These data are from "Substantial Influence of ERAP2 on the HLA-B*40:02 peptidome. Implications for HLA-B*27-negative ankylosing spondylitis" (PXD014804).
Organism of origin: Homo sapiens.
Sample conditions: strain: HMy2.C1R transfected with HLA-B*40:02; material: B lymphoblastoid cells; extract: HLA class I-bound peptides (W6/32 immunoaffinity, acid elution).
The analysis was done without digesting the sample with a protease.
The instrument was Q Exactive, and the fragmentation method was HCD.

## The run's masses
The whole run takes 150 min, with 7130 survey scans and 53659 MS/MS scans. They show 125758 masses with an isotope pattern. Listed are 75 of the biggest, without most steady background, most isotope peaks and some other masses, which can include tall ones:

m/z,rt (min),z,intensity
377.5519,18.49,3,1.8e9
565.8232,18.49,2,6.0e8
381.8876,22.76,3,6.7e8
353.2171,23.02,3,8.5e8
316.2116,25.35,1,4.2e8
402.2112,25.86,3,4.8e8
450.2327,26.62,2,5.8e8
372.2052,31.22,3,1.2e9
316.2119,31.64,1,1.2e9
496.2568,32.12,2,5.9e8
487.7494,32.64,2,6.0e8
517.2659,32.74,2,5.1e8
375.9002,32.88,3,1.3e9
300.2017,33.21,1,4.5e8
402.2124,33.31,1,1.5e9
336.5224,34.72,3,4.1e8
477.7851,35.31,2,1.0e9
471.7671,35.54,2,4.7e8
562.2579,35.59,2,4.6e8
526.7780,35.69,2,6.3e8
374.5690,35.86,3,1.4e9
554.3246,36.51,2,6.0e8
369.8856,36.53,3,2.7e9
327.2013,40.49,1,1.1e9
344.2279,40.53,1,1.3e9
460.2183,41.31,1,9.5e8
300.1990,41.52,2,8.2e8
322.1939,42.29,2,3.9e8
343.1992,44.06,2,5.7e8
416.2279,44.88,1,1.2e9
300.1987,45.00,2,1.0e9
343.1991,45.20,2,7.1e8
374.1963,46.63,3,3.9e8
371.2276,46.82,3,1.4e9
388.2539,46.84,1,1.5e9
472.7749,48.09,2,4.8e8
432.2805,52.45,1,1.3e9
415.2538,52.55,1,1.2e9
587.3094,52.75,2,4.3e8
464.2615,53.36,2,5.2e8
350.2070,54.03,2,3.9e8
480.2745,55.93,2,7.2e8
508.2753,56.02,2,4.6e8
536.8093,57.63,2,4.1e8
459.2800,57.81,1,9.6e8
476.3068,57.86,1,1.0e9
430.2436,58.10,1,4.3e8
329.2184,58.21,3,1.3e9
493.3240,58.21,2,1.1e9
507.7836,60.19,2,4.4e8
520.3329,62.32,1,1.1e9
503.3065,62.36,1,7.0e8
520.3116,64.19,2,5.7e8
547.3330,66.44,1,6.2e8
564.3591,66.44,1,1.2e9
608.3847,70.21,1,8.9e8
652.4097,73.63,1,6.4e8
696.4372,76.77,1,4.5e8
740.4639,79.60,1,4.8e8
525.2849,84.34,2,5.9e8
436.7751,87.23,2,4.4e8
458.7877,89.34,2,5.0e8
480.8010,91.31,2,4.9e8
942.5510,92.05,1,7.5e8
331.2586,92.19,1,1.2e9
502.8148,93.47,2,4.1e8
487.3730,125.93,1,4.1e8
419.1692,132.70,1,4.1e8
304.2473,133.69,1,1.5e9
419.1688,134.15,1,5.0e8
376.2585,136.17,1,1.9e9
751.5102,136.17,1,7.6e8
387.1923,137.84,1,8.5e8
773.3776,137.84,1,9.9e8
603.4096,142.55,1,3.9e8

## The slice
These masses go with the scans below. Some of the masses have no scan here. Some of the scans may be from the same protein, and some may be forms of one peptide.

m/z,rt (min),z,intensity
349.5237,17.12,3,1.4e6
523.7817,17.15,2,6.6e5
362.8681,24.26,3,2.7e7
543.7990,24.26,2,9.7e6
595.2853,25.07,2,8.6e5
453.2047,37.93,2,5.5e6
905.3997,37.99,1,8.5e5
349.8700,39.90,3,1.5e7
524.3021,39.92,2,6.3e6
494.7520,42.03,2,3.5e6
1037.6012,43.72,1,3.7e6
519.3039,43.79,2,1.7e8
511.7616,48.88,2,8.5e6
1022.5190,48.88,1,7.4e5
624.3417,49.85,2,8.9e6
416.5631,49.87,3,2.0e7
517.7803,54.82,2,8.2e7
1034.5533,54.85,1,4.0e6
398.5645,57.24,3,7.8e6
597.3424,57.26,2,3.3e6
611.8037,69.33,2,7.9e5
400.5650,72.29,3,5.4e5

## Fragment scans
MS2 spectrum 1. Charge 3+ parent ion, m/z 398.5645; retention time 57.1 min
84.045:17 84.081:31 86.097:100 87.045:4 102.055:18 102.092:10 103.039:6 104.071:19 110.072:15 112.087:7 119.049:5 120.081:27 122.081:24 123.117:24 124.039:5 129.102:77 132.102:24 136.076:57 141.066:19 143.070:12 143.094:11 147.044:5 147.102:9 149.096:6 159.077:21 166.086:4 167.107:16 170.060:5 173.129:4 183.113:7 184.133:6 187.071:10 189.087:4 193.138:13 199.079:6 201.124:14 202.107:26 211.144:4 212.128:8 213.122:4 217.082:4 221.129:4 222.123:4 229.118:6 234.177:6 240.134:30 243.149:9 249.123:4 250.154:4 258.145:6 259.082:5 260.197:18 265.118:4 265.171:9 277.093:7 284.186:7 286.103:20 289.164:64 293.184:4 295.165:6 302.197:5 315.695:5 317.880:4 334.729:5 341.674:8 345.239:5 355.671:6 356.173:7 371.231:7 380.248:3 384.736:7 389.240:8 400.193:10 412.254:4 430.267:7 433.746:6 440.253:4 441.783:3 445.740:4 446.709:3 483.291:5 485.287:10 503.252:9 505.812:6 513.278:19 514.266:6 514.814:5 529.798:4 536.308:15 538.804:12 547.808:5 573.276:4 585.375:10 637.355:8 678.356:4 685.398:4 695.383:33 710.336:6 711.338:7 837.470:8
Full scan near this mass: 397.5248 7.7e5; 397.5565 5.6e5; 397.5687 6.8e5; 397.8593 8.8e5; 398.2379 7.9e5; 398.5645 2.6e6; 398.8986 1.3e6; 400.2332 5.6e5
Matched peaks:
y1+ +L: 132.102
y2+ +K: 260.197
y3+ +E: 389.240
y4+ +F: 536.308
y5+ +T: 637.355
y7+ +SL: 837.470
y8++ +K: 483.291
y9++ +E: 547.808
b2+ +VE: 229.118
y3-H2O+: 371.231
y9-H2O++: 538.804
a2+: 201.124
internal KSLT: 430.267
imm(E-H2O): 84.045
imm(K-NH3): 84.081
imm(L/I): 86.097
imm(E): 102.055
imm(F): 120.081
Leading candidate: VEKSLTFEKL [almost certain, 99%]
From: Serpin B9 (SERPINB9, P50453)

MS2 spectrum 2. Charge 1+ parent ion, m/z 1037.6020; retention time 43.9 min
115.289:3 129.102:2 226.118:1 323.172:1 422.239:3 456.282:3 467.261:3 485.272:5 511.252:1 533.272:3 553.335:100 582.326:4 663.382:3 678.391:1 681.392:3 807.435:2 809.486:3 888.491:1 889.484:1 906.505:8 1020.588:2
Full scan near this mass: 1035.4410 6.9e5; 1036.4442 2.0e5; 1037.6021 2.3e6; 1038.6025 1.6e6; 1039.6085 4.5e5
Matched peaks:
y4+: 456.282
y5+ +P: 553.335
y6+ +Q: 681.392
y7+ +K: 809.486
b4+: 485.272
b5+ +P: 582.326
b7+ +PQ: 807.435
b8+ +V: 906.505
b4-H2O+: 467.261
b8-H2O+: 888.491
b8-NH3+: 889.484
internal QP: 226.118
internal QPP: 323.172
internal PPQV: 422.239
Leading candidate: VEKQPPQVL [almost certain, 99%]
From: Signal transducer and activator of transcription 6 (STAT6, P42226)

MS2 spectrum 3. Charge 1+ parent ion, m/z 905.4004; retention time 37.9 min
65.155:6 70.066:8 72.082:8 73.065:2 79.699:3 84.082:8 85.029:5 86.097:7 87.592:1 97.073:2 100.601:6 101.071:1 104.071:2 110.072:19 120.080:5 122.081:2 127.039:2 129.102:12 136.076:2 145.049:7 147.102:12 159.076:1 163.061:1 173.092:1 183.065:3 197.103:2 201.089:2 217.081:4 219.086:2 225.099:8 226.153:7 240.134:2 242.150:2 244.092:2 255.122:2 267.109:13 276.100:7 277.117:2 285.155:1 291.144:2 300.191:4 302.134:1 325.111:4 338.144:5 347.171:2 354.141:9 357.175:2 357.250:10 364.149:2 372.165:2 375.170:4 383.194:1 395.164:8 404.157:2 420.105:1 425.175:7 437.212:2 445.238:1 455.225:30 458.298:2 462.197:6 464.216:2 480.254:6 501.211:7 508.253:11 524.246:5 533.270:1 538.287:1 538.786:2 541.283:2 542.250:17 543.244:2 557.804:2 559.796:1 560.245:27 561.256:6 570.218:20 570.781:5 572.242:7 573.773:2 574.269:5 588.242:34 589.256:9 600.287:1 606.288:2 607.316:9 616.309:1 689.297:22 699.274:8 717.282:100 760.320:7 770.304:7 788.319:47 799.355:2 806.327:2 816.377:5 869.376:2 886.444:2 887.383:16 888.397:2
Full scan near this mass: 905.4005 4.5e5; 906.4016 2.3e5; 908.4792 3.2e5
Matched peaks:
y4+: 455.225
y5+ +S: 542.250
b2+ +SE: 217.081
b3+ +F: 364.149
b5+ +SH: 588.242
b6+ +E: 717.282
b7+ +A: 788.319
y4-H2O+: 437.212
y5-H2O+: 524.246
b6-H2O+: 699.274
b7-H2O+: 770.304
a5+: 560.245
a7+: 760.320
p-H2O+: 887.383
internal EA-CO: 173.092
internal SH-CO: 197.103
internal EA: 201.089
internal SH: 225.099
internal HE: 267.109
internal EF: 277.117
internal HEA: 338.144
internal SHE: 354.141
internal FSH: 372.165
internal SHEA: 425.175
internal EFSH: 501.211
imm(V): 72.082
imm(H): 110.072
imm(F): 120.080
Leading candidate: SEFSHEAV [almost certain, 99%]
From: AP-2 complex subunit alpha-1 (AP2A1, O95782) (or a close relative)

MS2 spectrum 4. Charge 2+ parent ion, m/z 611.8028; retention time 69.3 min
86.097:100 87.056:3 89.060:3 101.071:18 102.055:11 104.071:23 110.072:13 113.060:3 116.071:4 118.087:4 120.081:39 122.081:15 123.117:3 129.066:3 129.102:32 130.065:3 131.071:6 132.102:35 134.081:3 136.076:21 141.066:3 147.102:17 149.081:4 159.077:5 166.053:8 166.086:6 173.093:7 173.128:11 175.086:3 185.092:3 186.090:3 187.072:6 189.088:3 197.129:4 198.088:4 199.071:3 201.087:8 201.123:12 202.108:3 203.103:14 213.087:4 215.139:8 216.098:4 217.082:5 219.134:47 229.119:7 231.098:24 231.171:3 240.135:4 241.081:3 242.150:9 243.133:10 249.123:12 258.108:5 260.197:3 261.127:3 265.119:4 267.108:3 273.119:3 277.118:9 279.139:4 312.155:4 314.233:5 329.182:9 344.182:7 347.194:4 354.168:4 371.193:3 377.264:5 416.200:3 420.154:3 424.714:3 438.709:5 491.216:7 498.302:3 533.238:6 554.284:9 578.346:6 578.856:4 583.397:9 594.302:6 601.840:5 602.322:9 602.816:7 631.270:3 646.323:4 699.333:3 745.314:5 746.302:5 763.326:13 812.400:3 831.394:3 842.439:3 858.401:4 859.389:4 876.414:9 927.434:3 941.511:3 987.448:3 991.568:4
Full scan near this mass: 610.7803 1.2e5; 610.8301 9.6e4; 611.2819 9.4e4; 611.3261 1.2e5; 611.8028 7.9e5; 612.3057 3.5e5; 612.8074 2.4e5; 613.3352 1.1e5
Matched peaks:
y1+ +L: 132.102
y2+ +S: 219.134
y3+ +Q: 347.194
b2+ +TE: 231.098
b3+ +L: 344.182
b4+ +M[Oxidation]: 491.216
b7+ +TGN: 763.326
b8+ +I: 876.414
y2-H2O+: 201.123
y3-H2O+: 329.182
b2-H2O+: 213.087
b6-H2O+: 631.270
b7-CH4SO+: 699.333
b7-H2O+: 745.314
b7-NH3+: 746.302
b8-H2O+: 858.401
b8-NH3+: 859.389
b9-NH3+: 987.448
a2+: 203.103
internal TGN: 273.119
internal M[Oxidation]TGN: 420.154
imm(L/I): 86.097
imm(N): 87.056
imm(Q): 101.071
imm(E): 102.055
Leading candidate: TELM[Oxidation]TGNIQSL [almost certain, 99%]
From: Centromere protein Q (CENPQ, Q7L2Z9)

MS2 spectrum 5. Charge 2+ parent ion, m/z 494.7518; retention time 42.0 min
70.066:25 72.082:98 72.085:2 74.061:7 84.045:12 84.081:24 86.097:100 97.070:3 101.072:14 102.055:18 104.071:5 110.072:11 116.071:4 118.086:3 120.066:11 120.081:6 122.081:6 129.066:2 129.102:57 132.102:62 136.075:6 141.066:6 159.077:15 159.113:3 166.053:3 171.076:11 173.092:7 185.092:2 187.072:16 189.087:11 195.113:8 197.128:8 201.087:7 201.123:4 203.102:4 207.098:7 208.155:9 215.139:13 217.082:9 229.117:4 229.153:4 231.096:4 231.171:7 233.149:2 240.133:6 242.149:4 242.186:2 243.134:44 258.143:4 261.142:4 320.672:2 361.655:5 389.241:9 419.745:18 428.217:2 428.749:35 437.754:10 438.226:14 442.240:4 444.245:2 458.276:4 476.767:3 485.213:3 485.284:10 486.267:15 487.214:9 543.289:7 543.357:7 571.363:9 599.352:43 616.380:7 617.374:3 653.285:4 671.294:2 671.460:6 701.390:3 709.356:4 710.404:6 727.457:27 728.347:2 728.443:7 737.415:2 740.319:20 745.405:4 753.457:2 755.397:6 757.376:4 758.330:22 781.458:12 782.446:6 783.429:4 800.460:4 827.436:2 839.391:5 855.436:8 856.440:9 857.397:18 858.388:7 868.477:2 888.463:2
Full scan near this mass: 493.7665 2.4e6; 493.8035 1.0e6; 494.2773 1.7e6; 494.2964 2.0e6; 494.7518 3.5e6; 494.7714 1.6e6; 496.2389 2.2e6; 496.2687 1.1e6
Matched peaks:
y1+ +L: 132.102
y2+ +V: 231.171
b2+ +KE: 258.143
b4+ +ND: 487.214
b6+ +PS: 671.294
b7+ +S: 758.330
b8+ +V: 857.397
b2-H2O+: 240.133
b6-H2O+: 653.285
b7-H2O+: 740.319
b8-H2O+: 839.391
imm(P): 70.066
imm(V): 72.082
imm(E-H2O): 84.045
imm(K-NH3): 84.081
imm(L/I): 86.097
imm(E): 102.055
Leading candidate: KENDPSSVL [almost certain, 99%]
From: Ras-related protein Rab-34 (RAB34, Q9BZG1)

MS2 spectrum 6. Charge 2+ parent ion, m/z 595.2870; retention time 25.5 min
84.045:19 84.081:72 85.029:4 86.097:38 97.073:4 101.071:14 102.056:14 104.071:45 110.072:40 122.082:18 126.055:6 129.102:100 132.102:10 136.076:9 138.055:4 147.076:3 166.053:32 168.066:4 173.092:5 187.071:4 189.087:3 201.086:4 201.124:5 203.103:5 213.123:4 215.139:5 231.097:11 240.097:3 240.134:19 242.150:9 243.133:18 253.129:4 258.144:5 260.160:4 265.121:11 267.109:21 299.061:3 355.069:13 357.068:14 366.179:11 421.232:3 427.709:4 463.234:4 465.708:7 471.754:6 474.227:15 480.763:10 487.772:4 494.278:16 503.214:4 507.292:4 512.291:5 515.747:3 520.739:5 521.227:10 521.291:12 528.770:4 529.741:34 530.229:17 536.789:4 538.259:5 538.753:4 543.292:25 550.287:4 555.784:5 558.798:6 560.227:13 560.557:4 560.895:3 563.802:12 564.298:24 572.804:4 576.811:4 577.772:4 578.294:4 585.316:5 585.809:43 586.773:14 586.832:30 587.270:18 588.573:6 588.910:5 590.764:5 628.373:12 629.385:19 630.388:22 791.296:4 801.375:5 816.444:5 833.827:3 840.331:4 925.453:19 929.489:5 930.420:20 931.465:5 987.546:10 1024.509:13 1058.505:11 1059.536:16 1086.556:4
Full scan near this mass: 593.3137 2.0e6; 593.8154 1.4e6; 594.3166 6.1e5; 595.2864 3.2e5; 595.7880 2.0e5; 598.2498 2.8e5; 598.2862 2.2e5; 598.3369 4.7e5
Matched peaks:
y1+ +L: 132.102
y2+ +Q: 260.160
b2+ +KE: 258.144
b4+ +RE: 543.292
b6+ +EE: 801.375
b7+ +E: 930.420
b7++: 465.708
b8++ +Q: 529.741
y2-H2O+: 242.150
y2-NH3+: 243.133
b2-H2O+: 240.134
b8-H2O++: 520.739
b8-NH3++: 521.227
p-NH3++: 586.773
imm(E-H2O): 84.045
imm(K-NH3): 84.081
imm(L/I): 86.097
imm(Q): 101.071
imm(E): 102.056
p-NH3++ 13C: 587.270
Leading candidate: KEREEEEQL [almost certain, 98%]
From: Gap junction alpha-3 protein (GJA3, Q9Y6H8)

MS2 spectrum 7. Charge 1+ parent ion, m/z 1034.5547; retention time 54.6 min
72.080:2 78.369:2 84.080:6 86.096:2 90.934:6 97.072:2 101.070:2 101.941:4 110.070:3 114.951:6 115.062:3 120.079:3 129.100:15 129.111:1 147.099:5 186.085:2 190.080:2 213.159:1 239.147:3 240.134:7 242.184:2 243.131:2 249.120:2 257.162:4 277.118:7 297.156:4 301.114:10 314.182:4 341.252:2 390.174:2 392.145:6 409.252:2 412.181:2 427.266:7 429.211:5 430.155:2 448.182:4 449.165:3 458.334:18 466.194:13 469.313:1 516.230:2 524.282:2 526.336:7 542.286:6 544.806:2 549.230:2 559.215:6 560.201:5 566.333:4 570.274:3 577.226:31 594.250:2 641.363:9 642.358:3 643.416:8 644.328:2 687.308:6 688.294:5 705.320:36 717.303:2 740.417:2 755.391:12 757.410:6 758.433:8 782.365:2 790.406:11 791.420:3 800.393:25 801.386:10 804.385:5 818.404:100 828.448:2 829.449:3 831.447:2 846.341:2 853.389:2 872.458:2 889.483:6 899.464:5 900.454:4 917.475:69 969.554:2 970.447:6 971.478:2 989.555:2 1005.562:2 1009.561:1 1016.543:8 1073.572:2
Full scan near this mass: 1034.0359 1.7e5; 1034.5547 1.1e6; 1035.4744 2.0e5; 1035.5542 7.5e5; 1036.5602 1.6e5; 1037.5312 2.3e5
Matched peaks:
y4+: 458.334
y6+ +GQ: 643.416
b2+ +FE: 277.118
b3+ +D: 392.145
b4+ +G: 449.165
b5+ +Q: 577.226
b6+ +K: 705.320
b7+ +I: 818.404
b8+ +V: 917.475
b5-H2O+: 559.215
b5-NH3+: 560.201
b6-H2O+: 687.308
b6-NH3+: 688.294
b7-H2O+: 800.393
b7-NH3+: 801.386
b8-H2O+: 899.464
b8-NH3+: 900.454
a2+: 249.120
a5+: 549.230
a7+: 790.406
a8+: 889.483
p-H2O+: 1016.543
internal IV: 213.159
internal QK: 257.162
internal DGQ: 301.114
internal GQK: 314.182
internal KIV: 341.252
internal GQKI: 427.266
internal DGQK: 429.211
internal EDGQ: 430.155
internal QKIV: 469.313
imm(V): 72.080
imm(K-NH3): 84.080
imm(L/I): 86.096
imm(Q): 101.070
imm(F): 120.079
Leading candidate: FEDGQKIVV [almost certain, 99%]
From: cAMP-dependent protein kinase type I-alpha regulatory subunit (PRKAR1A, P10644)

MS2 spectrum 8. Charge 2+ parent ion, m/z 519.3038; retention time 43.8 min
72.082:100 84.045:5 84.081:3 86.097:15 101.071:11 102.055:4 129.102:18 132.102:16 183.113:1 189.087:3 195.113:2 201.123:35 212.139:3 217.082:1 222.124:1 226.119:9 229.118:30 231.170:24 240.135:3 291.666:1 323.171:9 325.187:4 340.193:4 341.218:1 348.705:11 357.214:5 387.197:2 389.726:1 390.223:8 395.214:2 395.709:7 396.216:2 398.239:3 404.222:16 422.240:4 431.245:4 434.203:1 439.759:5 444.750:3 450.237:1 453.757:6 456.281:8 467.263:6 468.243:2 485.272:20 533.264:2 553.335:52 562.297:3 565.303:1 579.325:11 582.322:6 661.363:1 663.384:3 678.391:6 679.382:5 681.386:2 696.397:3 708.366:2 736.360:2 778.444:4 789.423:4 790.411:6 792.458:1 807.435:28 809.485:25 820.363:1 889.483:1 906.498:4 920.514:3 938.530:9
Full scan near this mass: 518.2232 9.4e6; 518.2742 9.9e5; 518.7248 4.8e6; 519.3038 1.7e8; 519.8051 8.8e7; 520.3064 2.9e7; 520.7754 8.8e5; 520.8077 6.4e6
The same neutral mass as scan 2, in a different charge state and at about the same time. Shared peaks include that scan's b4+, b5+, b7+, b8+, y4+, y5+, y6+ and y7+.
Matched peaks:
y1+ +L: 132.102
y2+ +V: 231.170
y4+ +PQ: 456.281
y5+ +P: 553.335
y6+ +Q: 681.386
y7+ +K: 809.485
y8+ +E: 938.530
b2+ +VE: 229.118
b3+ +K: 357.214
b4+ +Q: 485.272
b5+ +P: 582.322
b5++: 291.666
b6+ +P: 679.382
b6++: 340.193
b7+ +Q: 807.435
b7++: 404.222
b8+ +V: 906.498
b8++: 453.757
y3-H2O+: 341.218
y7-NH3+: 792.458
y8-H2O+: 920.514
b4-H2O+: 467.263
b4-NH3+: 468.243
b5-NH3+: 565.303
b6-H2O+: 661.363
b7-H2O+: 789.423
b7-NH3+: 790.411
b7-H2O++: 395.214
b7-NH3++: 395.709
b8-NH3+: 889.483
b8-H2O++: 444.750
a2+: 201.123
internal PP: 195.113
internal QP: 226.119
internal QPP: 323.171
internal PQV: 325.187
internal PPQV: 422.240
imm(V): 72.082
imm(E-H2O): 84.045
imm(K-NH3): 84.081
imm(L/I): 86.097
imm(Q): 101.071
imm(E): 102.055
Leading candidate: VEKQPPQVL [almost certain, 99%]
From: Signal transducer and activator of transcription 6 (STAT6, P42226)

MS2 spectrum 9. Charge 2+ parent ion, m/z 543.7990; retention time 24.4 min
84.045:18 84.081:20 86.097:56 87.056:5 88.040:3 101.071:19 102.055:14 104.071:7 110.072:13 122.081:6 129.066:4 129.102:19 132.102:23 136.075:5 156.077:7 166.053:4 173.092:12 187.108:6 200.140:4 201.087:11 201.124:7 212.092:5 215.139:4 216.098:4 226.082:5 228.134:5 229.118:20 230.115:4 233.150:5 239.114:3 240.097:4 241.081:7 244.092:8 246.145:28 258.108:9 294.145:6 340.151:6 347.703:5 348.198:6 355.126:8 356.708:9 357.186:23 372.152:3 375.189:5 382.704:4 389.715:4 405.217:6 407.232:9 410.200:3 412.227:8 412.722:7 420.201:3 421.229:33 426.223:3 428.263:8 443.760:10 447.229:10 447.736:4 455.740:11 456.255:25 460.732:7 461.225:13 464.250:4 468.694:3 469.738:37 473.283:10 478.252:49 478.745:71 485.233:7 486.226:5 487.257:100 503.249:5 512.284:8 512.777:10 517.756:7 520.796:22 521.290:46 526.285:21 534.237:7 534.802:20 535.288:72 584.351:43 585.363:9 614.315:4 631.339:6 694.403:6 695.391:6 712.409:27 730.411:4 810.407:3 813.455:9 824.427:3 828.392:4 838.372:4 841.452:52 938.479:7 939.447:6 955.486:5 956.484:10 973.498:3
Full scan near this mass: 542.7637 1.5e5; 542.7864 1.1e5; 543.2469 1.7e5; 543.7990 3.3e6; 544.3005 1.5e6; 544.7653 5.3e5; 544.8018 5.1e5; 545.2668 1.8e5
Matched peaks:
y1+ +L: 132.102
y2+ +N: 246.145
y3+ +E: 375.189
y4+ +Q: 503.249
y5+ +K: 631.339
y6+ +V: 730.411
y7++ +R: 443.760
b2+ +AE: 201.087
b3+ +R: 357.186
b4+ +V: 456.255
b5+ +K: 584.351
b6+ +Q: 712.409
b6++: 356.708
b7+ +E: 841.452
b7++: 421.229
b8+ +N: 955.486
b8++: 478.252
y2-H2O+: 228.134
y2-NH3+: 229.118
y4-H2O+: 485.233
y5-NH3+: 614.315
b6-H2O+: 694.403
b6-NH3+: 695.391
b6-H2O++: 347.703
b6-NH3++: 348.198
b7-NH3+: 824.427
b7-H2O++: 412.227
b7-NH3++: 412.722
b8-NH3+: 938.479
b8-NH3++: 469.738
a2+: 173.092
a4+: 428.263
a7+: 813.455
p-NH3++: 535.288
internal EN-CO: 216.098
internal EN-H2O: 226.082
internal QE-CO: 230.115
internal QE-H2O: 240.097
internal EN: 244.092
internal QE: 258.108
internal QEN: 372.152
imm(E-H2O): 84.045
imm(K-NH3): 84.081
imm(L/I): 86.097
imm(N): 87.056
imm(Q): 101.071
imm(E): 102.055
Leading candidate: AERVKQENL [almost certain, 99%]
From: Ribose-5-phosphate isomerase (RPIA, P49247)

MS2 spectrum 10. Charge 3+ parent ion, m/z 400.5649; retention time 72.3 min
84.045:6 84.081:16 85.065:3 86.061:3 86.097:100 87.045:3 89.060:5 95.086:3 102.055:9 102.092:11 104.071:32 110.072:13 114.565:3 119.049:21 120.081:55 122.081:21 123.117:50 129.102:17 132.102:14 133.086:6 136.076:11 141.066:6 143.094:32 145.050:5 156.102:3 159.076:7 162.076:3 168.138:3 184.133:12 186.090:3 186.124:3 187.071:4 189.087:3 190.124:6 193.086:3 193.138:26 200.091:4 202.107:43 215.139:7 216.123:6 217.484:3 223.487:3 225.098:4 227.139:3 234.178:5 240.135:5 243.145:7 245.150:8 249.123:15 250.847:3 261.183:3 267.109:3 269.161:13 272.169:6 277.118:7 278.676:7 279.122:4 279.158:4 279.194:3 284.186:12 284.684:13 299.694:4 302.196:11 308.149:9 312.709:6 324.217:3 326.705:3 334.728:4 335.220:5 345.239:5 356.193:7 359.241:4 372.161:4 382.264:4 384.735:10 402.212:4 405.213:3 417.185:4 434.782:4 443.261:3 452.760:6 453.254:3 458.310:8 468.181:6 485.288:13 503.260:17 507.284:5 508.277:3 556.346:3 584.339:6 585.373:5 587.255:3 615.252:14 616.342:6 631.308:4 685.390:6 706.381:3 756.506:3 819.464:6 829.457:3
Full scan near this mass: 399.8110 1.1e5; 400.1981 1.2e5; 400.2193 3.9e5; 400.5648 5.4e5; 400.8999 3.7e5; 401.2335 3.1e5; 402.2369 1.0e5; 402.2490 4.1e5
Matched peaks:
y1+ +L: 132.102
y2+ +H: 269.161
y3+ +S: 356.193
y4+ +F: 503.260
y5+ +L: 616.342
y7+ +NV: 829.457
b5+: 584.339
a2+: 215.139
a5+: 556.346
imm(E-H2O): 84.045
imm(K-NH3): 84.081
imm(L/I): 86.097
imm(E): 102.055
imm(H): 110.072
imm(F): 120.081
Leading candidate: IEKNVLFSHL [almost certain, 99%]
From: cAMP-dependent protein kinase type I-alpha regulatory subunit (PRKAR1A, P10644)

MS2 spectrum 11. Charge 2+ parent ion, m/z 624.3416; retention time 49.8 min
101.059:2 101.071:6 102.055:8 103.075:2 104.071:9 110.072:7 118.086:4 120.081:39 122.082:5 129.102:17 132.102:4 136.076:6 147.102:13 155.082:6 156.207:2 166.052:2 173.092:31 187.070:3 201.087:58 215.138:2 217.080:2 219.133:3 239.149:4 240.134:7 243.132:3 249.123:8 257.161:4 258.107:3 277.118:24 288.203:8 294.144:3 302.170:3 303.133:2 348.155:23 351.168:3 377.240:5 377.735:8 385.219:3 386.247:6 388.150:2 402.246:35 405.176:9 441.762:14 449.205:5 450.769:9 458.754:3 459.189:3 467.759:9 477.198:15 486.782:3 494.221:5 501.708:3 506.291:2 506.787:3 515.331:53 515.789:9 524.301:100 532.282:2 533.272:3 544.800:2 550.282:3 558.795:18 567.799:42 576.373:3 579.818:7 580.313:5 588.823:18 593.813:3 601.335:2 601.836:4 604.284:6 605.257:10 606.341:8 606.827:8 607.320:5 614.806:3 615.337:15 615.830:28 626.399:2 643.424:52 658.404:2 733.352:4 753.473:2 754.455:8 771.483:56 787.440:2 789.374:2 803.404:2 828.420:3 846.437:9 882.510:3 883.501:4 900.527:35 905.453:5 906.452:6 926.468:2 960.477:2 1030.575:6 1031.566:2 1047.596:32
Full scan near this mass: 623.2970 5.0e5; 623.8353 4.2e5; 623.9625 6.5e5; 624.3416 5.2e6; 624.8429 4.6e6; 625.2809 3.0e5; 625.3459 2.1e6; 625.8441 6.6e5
Matched peaks:
y1+ +L: 132.102
y2+ +R: 288.203
y3+ +N: 402.246
y4+ +I: 515.331
y5+ +K: 643.424
y6+ +Q: 771.483
y6++: 386.247
y7+ +E: 900.527
y7++: 450.769
y8+ +F: 1047.596
y8++: 524.301
y9++ +E: 588.823
b2+ +AE: 201.087
b3+ +F: 348.155
b4+ +E: 477.198
b5+ +Q: 605.257
b6+ +K: 733.352
b7+ +I: 846.437
b8+ +N: 960.477
b9++ +R: 558.795
y3-NH3+: 385.219
y5-NH3+: 626.399
y6-NH3+: 754.455
y6-NH3++: 377.735
y7-H2O+: 882.510
y7-NH3+: 883.501
y7-H2O++: 441.762
y8-NH3+: 1030.575
y8-NH3++: 515.789
y9-H2O++: 579.818
y9-NH3++: 580.313
b4-H2O+: 459.189
b7-H2O+: 828.420
b9-NH3++: 550.282
a2+: 173.092
a4+: 449.205
p-H2O++: 615.337
p-NH3++: 615.830
internal EF-CO: 249.123
internal QK: 257.161
internal EQ: 258.107
internal EF: 277.118
internal FEQ: 405.176
internal FEQK: 533.272
imm(Q): 101.071
imm(E): 102.055
imm(F): 120.081
Leading candidate: AEFEQKINRL [almost certain, 99%]
From: Pericentriolar material 1 protein (PCM1, Q15154)

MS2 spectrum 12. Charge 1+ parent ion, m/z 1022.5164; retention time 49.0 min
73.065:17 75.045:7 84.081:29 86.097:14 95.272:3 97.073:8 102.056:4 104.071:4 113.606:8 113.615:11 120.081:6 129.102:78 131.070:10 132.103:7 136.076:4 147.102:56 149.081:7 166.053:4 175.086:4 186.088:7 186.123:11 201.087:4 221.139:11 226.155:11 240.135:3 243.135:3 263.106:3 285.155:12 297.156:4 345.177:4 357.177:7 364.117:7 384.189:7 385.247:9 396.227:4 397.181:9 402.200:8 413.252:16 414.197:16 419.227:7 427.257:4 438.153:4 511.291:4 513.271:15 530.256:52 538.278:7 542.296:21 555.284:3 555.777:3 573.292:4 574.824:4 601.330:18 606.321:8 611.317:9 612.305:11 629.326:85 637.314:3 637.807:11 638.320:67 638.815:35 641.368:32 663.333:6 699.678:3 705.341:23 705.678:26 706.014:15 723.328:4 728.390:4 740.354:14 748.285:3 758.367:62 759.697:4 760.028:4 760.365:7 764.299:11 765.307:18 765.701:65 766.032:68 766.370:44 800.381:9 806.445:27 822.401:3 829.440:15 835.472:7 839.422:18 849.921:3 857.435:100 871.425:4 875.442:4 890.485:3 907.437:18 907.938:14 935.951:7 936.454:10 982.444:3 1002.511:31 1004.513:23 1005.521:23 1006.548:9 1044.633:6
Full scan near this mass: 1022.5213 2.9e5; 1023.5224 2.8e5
Matched peaks:
y7+: 806.445
b3+ +SEK: 345.177
b4+ +G: 402.200
b5+ +Q: 530.256
b6+ +V: 629.326
b7+ +E: 758.367
b8+ +V: 857.435
b4-H2O+: 384.189
b6-H2O+: 611.317
b6-NH3+: 612.305
b7-H2O+: 740.354
b8-H2O+: 839.422
a6+: 601.330
a8+: 829.440
p-H2O+: 1004.513
internal GQV: 285.155
internal QVE: 357.177
internal KGQV: 413.252
internal GQVE: 414.197
imm(K-NH3): 84.081
imm(E): 102.056
imm(F): 120.081
p-H2O+ 13C: 1005.521
Leading candidate: SEKGQVEVF [almost certain, 99%]
From: Glutamate-rich WD repeat-containing protein 1 (GRWD1, Q9BQ67)

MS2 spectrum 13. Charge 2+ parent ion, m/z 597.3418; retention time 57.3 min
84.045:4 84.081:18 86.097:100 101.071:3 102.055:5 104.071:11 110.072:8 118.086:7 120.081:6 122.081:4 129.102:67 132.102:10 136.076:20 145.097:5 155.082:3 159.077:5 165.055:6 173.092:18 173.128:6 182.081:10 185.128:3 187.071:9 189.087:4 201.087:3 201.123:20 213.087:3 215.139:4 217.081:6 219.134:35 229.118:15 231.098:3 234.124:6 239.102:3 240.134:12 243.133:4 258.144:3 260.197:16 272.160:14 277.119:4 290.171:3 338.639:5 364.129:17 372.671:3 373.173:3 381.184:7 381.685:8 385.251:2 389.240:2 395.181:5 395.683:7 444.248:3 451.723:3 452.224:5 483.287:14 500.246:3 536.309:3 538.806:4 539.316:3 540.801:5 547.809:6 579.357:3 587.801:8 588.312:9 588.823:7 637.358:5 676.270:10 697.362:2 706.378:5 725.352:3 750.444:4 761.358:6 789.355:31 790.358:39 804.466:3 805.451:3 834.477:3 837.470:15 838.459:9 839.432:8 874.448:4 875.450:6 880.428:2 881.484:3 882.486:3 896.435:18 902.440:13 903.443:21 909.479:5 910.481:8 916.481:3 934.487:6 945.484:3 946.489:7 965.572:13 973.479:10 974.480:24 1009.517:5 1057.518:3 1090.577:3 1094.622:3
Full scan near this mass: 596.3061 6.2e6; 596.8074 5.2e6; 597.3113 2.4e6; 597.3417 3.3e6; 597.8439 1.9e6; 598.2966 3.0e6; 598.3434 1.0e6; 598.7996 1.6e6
The same neutral mass as scan 1, in a different charge state and at about the same time. Recurring here: that scan's y1+, y2+, y3+, y4+, y5+, y7+, y8++ and y9++.
Matched peaks:
y1+ +L: 132.102
y2+ +K: 260.197
y3+ +E: 389.240
y4+ +F: 536.309
y5+ +T: 637.358
y6+ +L: 750.444
y7+ +S: 837.470
y8+ +K: 965.572
y8++: 483.287
y9+ +E: 1094.622
y9++: 547.809
b2+ +VE: 229.118
b4+ +KS: 444.248
b7+ +LTF: 805.451
b8+ +E: 934.487
y9-H2O++: 538.806
b5-H2O+: 539.316
b8-H2O+: 916.481
a2+: 201.123
p-NH3++: 588.823
imm(E-H2O): 84.045
imm(K-NH3): 84.081
imm(L/I): 86.097
imm(E): 102.055
imm(F): 120.081
Leading candidate: VEKSLTFEKL [almost certain, 99%]
From: Serpin B9 (SERPINB9, P50453)

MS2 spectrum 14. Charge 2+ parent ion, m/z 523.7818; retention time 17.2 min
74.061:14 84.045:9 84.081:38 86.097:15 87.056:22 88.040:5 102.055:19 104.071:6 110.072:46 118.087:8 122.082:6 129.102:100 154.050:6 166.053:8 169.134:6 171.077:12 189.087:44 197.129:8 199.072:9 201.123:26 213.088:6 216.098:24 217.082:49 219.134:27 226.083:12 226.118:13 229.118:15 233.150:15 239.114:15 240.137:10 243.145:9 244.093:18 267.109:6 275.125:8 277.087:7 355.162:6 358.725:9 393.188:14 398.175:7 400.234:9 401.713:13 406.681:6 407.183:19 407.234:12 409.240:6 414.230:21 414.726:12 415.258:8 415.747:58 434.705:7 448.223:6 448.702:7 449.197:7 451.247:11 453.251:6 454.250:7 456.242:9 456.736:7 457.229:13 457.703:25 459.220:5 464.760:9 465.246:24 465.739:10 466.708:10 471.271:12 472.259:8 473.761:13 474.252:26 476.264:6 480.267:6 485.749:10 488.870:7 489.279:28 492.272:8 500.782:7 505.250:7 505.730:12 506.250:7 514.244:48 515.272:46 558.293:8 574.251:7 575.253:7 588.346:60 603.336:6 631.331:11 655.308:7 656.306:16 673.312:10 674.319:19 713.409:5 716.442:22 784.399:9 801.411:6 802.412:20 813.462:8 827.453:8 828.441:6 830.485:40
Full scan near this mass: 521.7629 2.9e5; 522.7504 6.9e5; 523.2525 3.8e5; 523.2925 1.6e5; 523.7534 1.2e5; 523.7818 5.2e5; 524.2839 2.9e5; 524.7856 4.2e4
Matched peaks:
y1+ +V: 118.087
y2+ +T: 219.134
y4+ +RN: 489.279
y5+ +V: 588.346
y6+ +K: 716.442
y6++: 358.725
y7+ +N: 830.485
y7++: 415.747
y8++ +E: 480.267
b2+ +SE: 217.082
b4+ +NK: 459.220
b5+ +V: 558.293
b7+ +RN: 828.441
b8++ +T: 465.246
y2-H2O+: 201.123
y4-H2O+: 471.271
y7-NH3+: 813.462
y7-NH3++: 407.234
b2-H2O+: 199.072
b8-H2O++: 456.242
b8-NH3++: 456.736
a2+: 189.087
p-NH3++: 515.272
imm(T): 74.061
imm(E-H2O): 84.045
imm(K-NH3): 84.081
imm(N): 87.056
imm(E): 102.055
Leading candidate: SENKVRNTV [almost certain, 99%]
From: Centromere protein Q (CENPQ, Q7L2Z9)

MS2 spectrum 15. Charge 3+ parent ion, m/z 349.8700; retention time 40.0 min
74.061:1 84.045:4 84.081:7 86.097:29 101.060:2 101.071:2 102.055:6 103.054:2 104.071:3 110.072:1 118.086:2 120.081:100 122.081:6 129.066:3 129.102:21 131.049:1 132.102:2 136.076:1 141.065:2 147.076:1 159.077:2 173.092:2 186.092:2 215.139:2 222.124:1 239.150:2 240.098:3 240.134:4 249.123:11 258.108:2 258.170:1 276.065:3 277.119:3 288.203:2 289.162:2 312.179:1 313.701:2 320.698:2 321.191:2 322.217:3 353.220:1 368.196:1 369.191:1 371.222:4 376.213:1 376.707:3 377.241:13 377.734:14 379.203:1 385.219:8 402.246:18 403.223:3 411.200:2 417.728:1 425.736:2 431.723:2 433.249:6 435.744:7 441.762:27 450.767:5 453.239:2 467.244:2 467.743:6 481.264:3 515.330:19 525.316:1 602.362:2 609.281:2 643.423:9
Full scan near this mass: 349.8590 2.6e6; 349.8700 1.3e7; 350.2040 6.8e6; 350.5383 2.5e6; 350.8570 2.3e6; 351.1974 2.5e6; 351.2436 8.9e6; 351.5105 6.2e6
Compared with scan 11, the neutral mass is about 200.08 Da lighter. The peaks in common include that scan's y1+, y2+, y3+, y4+, y5+ and y7++. Shifted by that mass: that scan's b4+ to 277.119 (b2+ here).
Matched peaks:
y1+ +L: 132.102
y2+ +R: 288.203
y3+ +N: 402.246
y4+ +I: 515.330
y4++: 258.170
y5+ +K: 643.423
y5++: 322.217
y7++ +EQ: 450.767
b2+ +FE: 277.119
y3-NH3+: 385.219
y5-NH3++: 313.701
y6-NH3++: 377.734
y7-H2O++: 441.762
a2+: 249.123
internal EQ-H2O: 240.098
internal EQ: 258.108
imm(E-H2O): 84.045
imm(K-NH3): 84.081
imm(L/I): 86.097
imm(Q): 101.071
imm(E): 102.055
imm(F): 120.081
Leading candidate: FEQKINRL [almost certain, 99%]
From: Pericentriolar material 1 protein (PCM1, Q15154)

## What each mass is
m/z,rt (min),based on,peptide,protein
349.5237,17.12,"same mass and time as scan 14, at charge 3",SENKVRNTV,CENPQ
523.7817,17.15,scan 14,SENKVRNTV,CENPQ
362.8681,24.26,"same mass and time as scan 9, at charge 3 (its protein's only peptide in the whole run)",AERVKQENL,RPIA (rests on one peptide)
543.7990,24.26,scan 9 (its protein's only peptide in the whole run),AERVKQENL,RPIA (rests on one peptide)
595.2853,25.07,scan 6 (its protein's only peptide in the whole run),KEREEEEQL,GJA3 (rests on one peptide)
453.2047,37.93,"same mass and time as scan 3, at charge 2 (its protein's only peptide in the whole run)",SEFSHEAV,AP2A1 (or a close relative) (rests on one peptide)
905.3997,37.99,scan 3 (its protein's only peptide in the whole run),SEFSHEAV,AP2A1 (or a close relative) (rests on one peptide)
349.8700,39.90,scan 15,FEQKINRL,PCM1
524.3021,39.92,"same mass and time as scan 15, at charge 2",FEQKINRL,PCM1
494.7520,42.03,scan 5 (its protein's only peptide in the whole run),KENDPSSVL,RAB34 (rests on one peptide)
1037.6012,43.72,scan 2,VEKQPPQVL,STAT6
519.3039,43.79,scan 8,VEKQPPQVL,STAT6
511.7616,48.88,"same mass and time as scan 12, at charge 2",SEKGQVEVF,GRWD1
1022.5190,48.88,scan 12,SEKGQVEVF,GRWD1
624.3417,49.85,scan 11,AEFEQKINRL,PCM1
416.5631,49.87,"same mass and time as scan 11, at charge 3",AEFEQKINRL,PCM1
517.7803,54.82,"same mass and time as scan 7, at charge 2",FEDGQKIVV,PRKAR1A
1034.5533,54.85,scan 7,FEDGQKIVV,PRKAR1A
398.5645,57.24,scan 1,VEKSLTFEKL,SERPINB9
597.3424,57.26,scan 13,VEKSLTFEKL,SERPINB9
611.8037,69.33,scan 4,TELM[Oxidation]TGNIQSL,CENPQ
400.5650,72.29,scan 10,IEKNVLFSHL,PRKAR1A

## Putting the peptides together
- Scans 4 and 14: 2 peptides of Centromere protein Q (CENPQ, Q7L2Z9). These scans cover residues 31-39 and 169-179 of its 268 residues.
- Scans 7 and 10: 2 peptides of cAMP-dependent protein kinase type I-alpha regulatory subunit (PRKAR1A, P10644). These scans cover residues 132-141 and 276-284 of its 381 residues.
- Scans 11 and 15: 2 peptides of Pericentriolar material 1 protein (PCM1, Q15154). These scans cover residues 653-662 of its 2024 residues.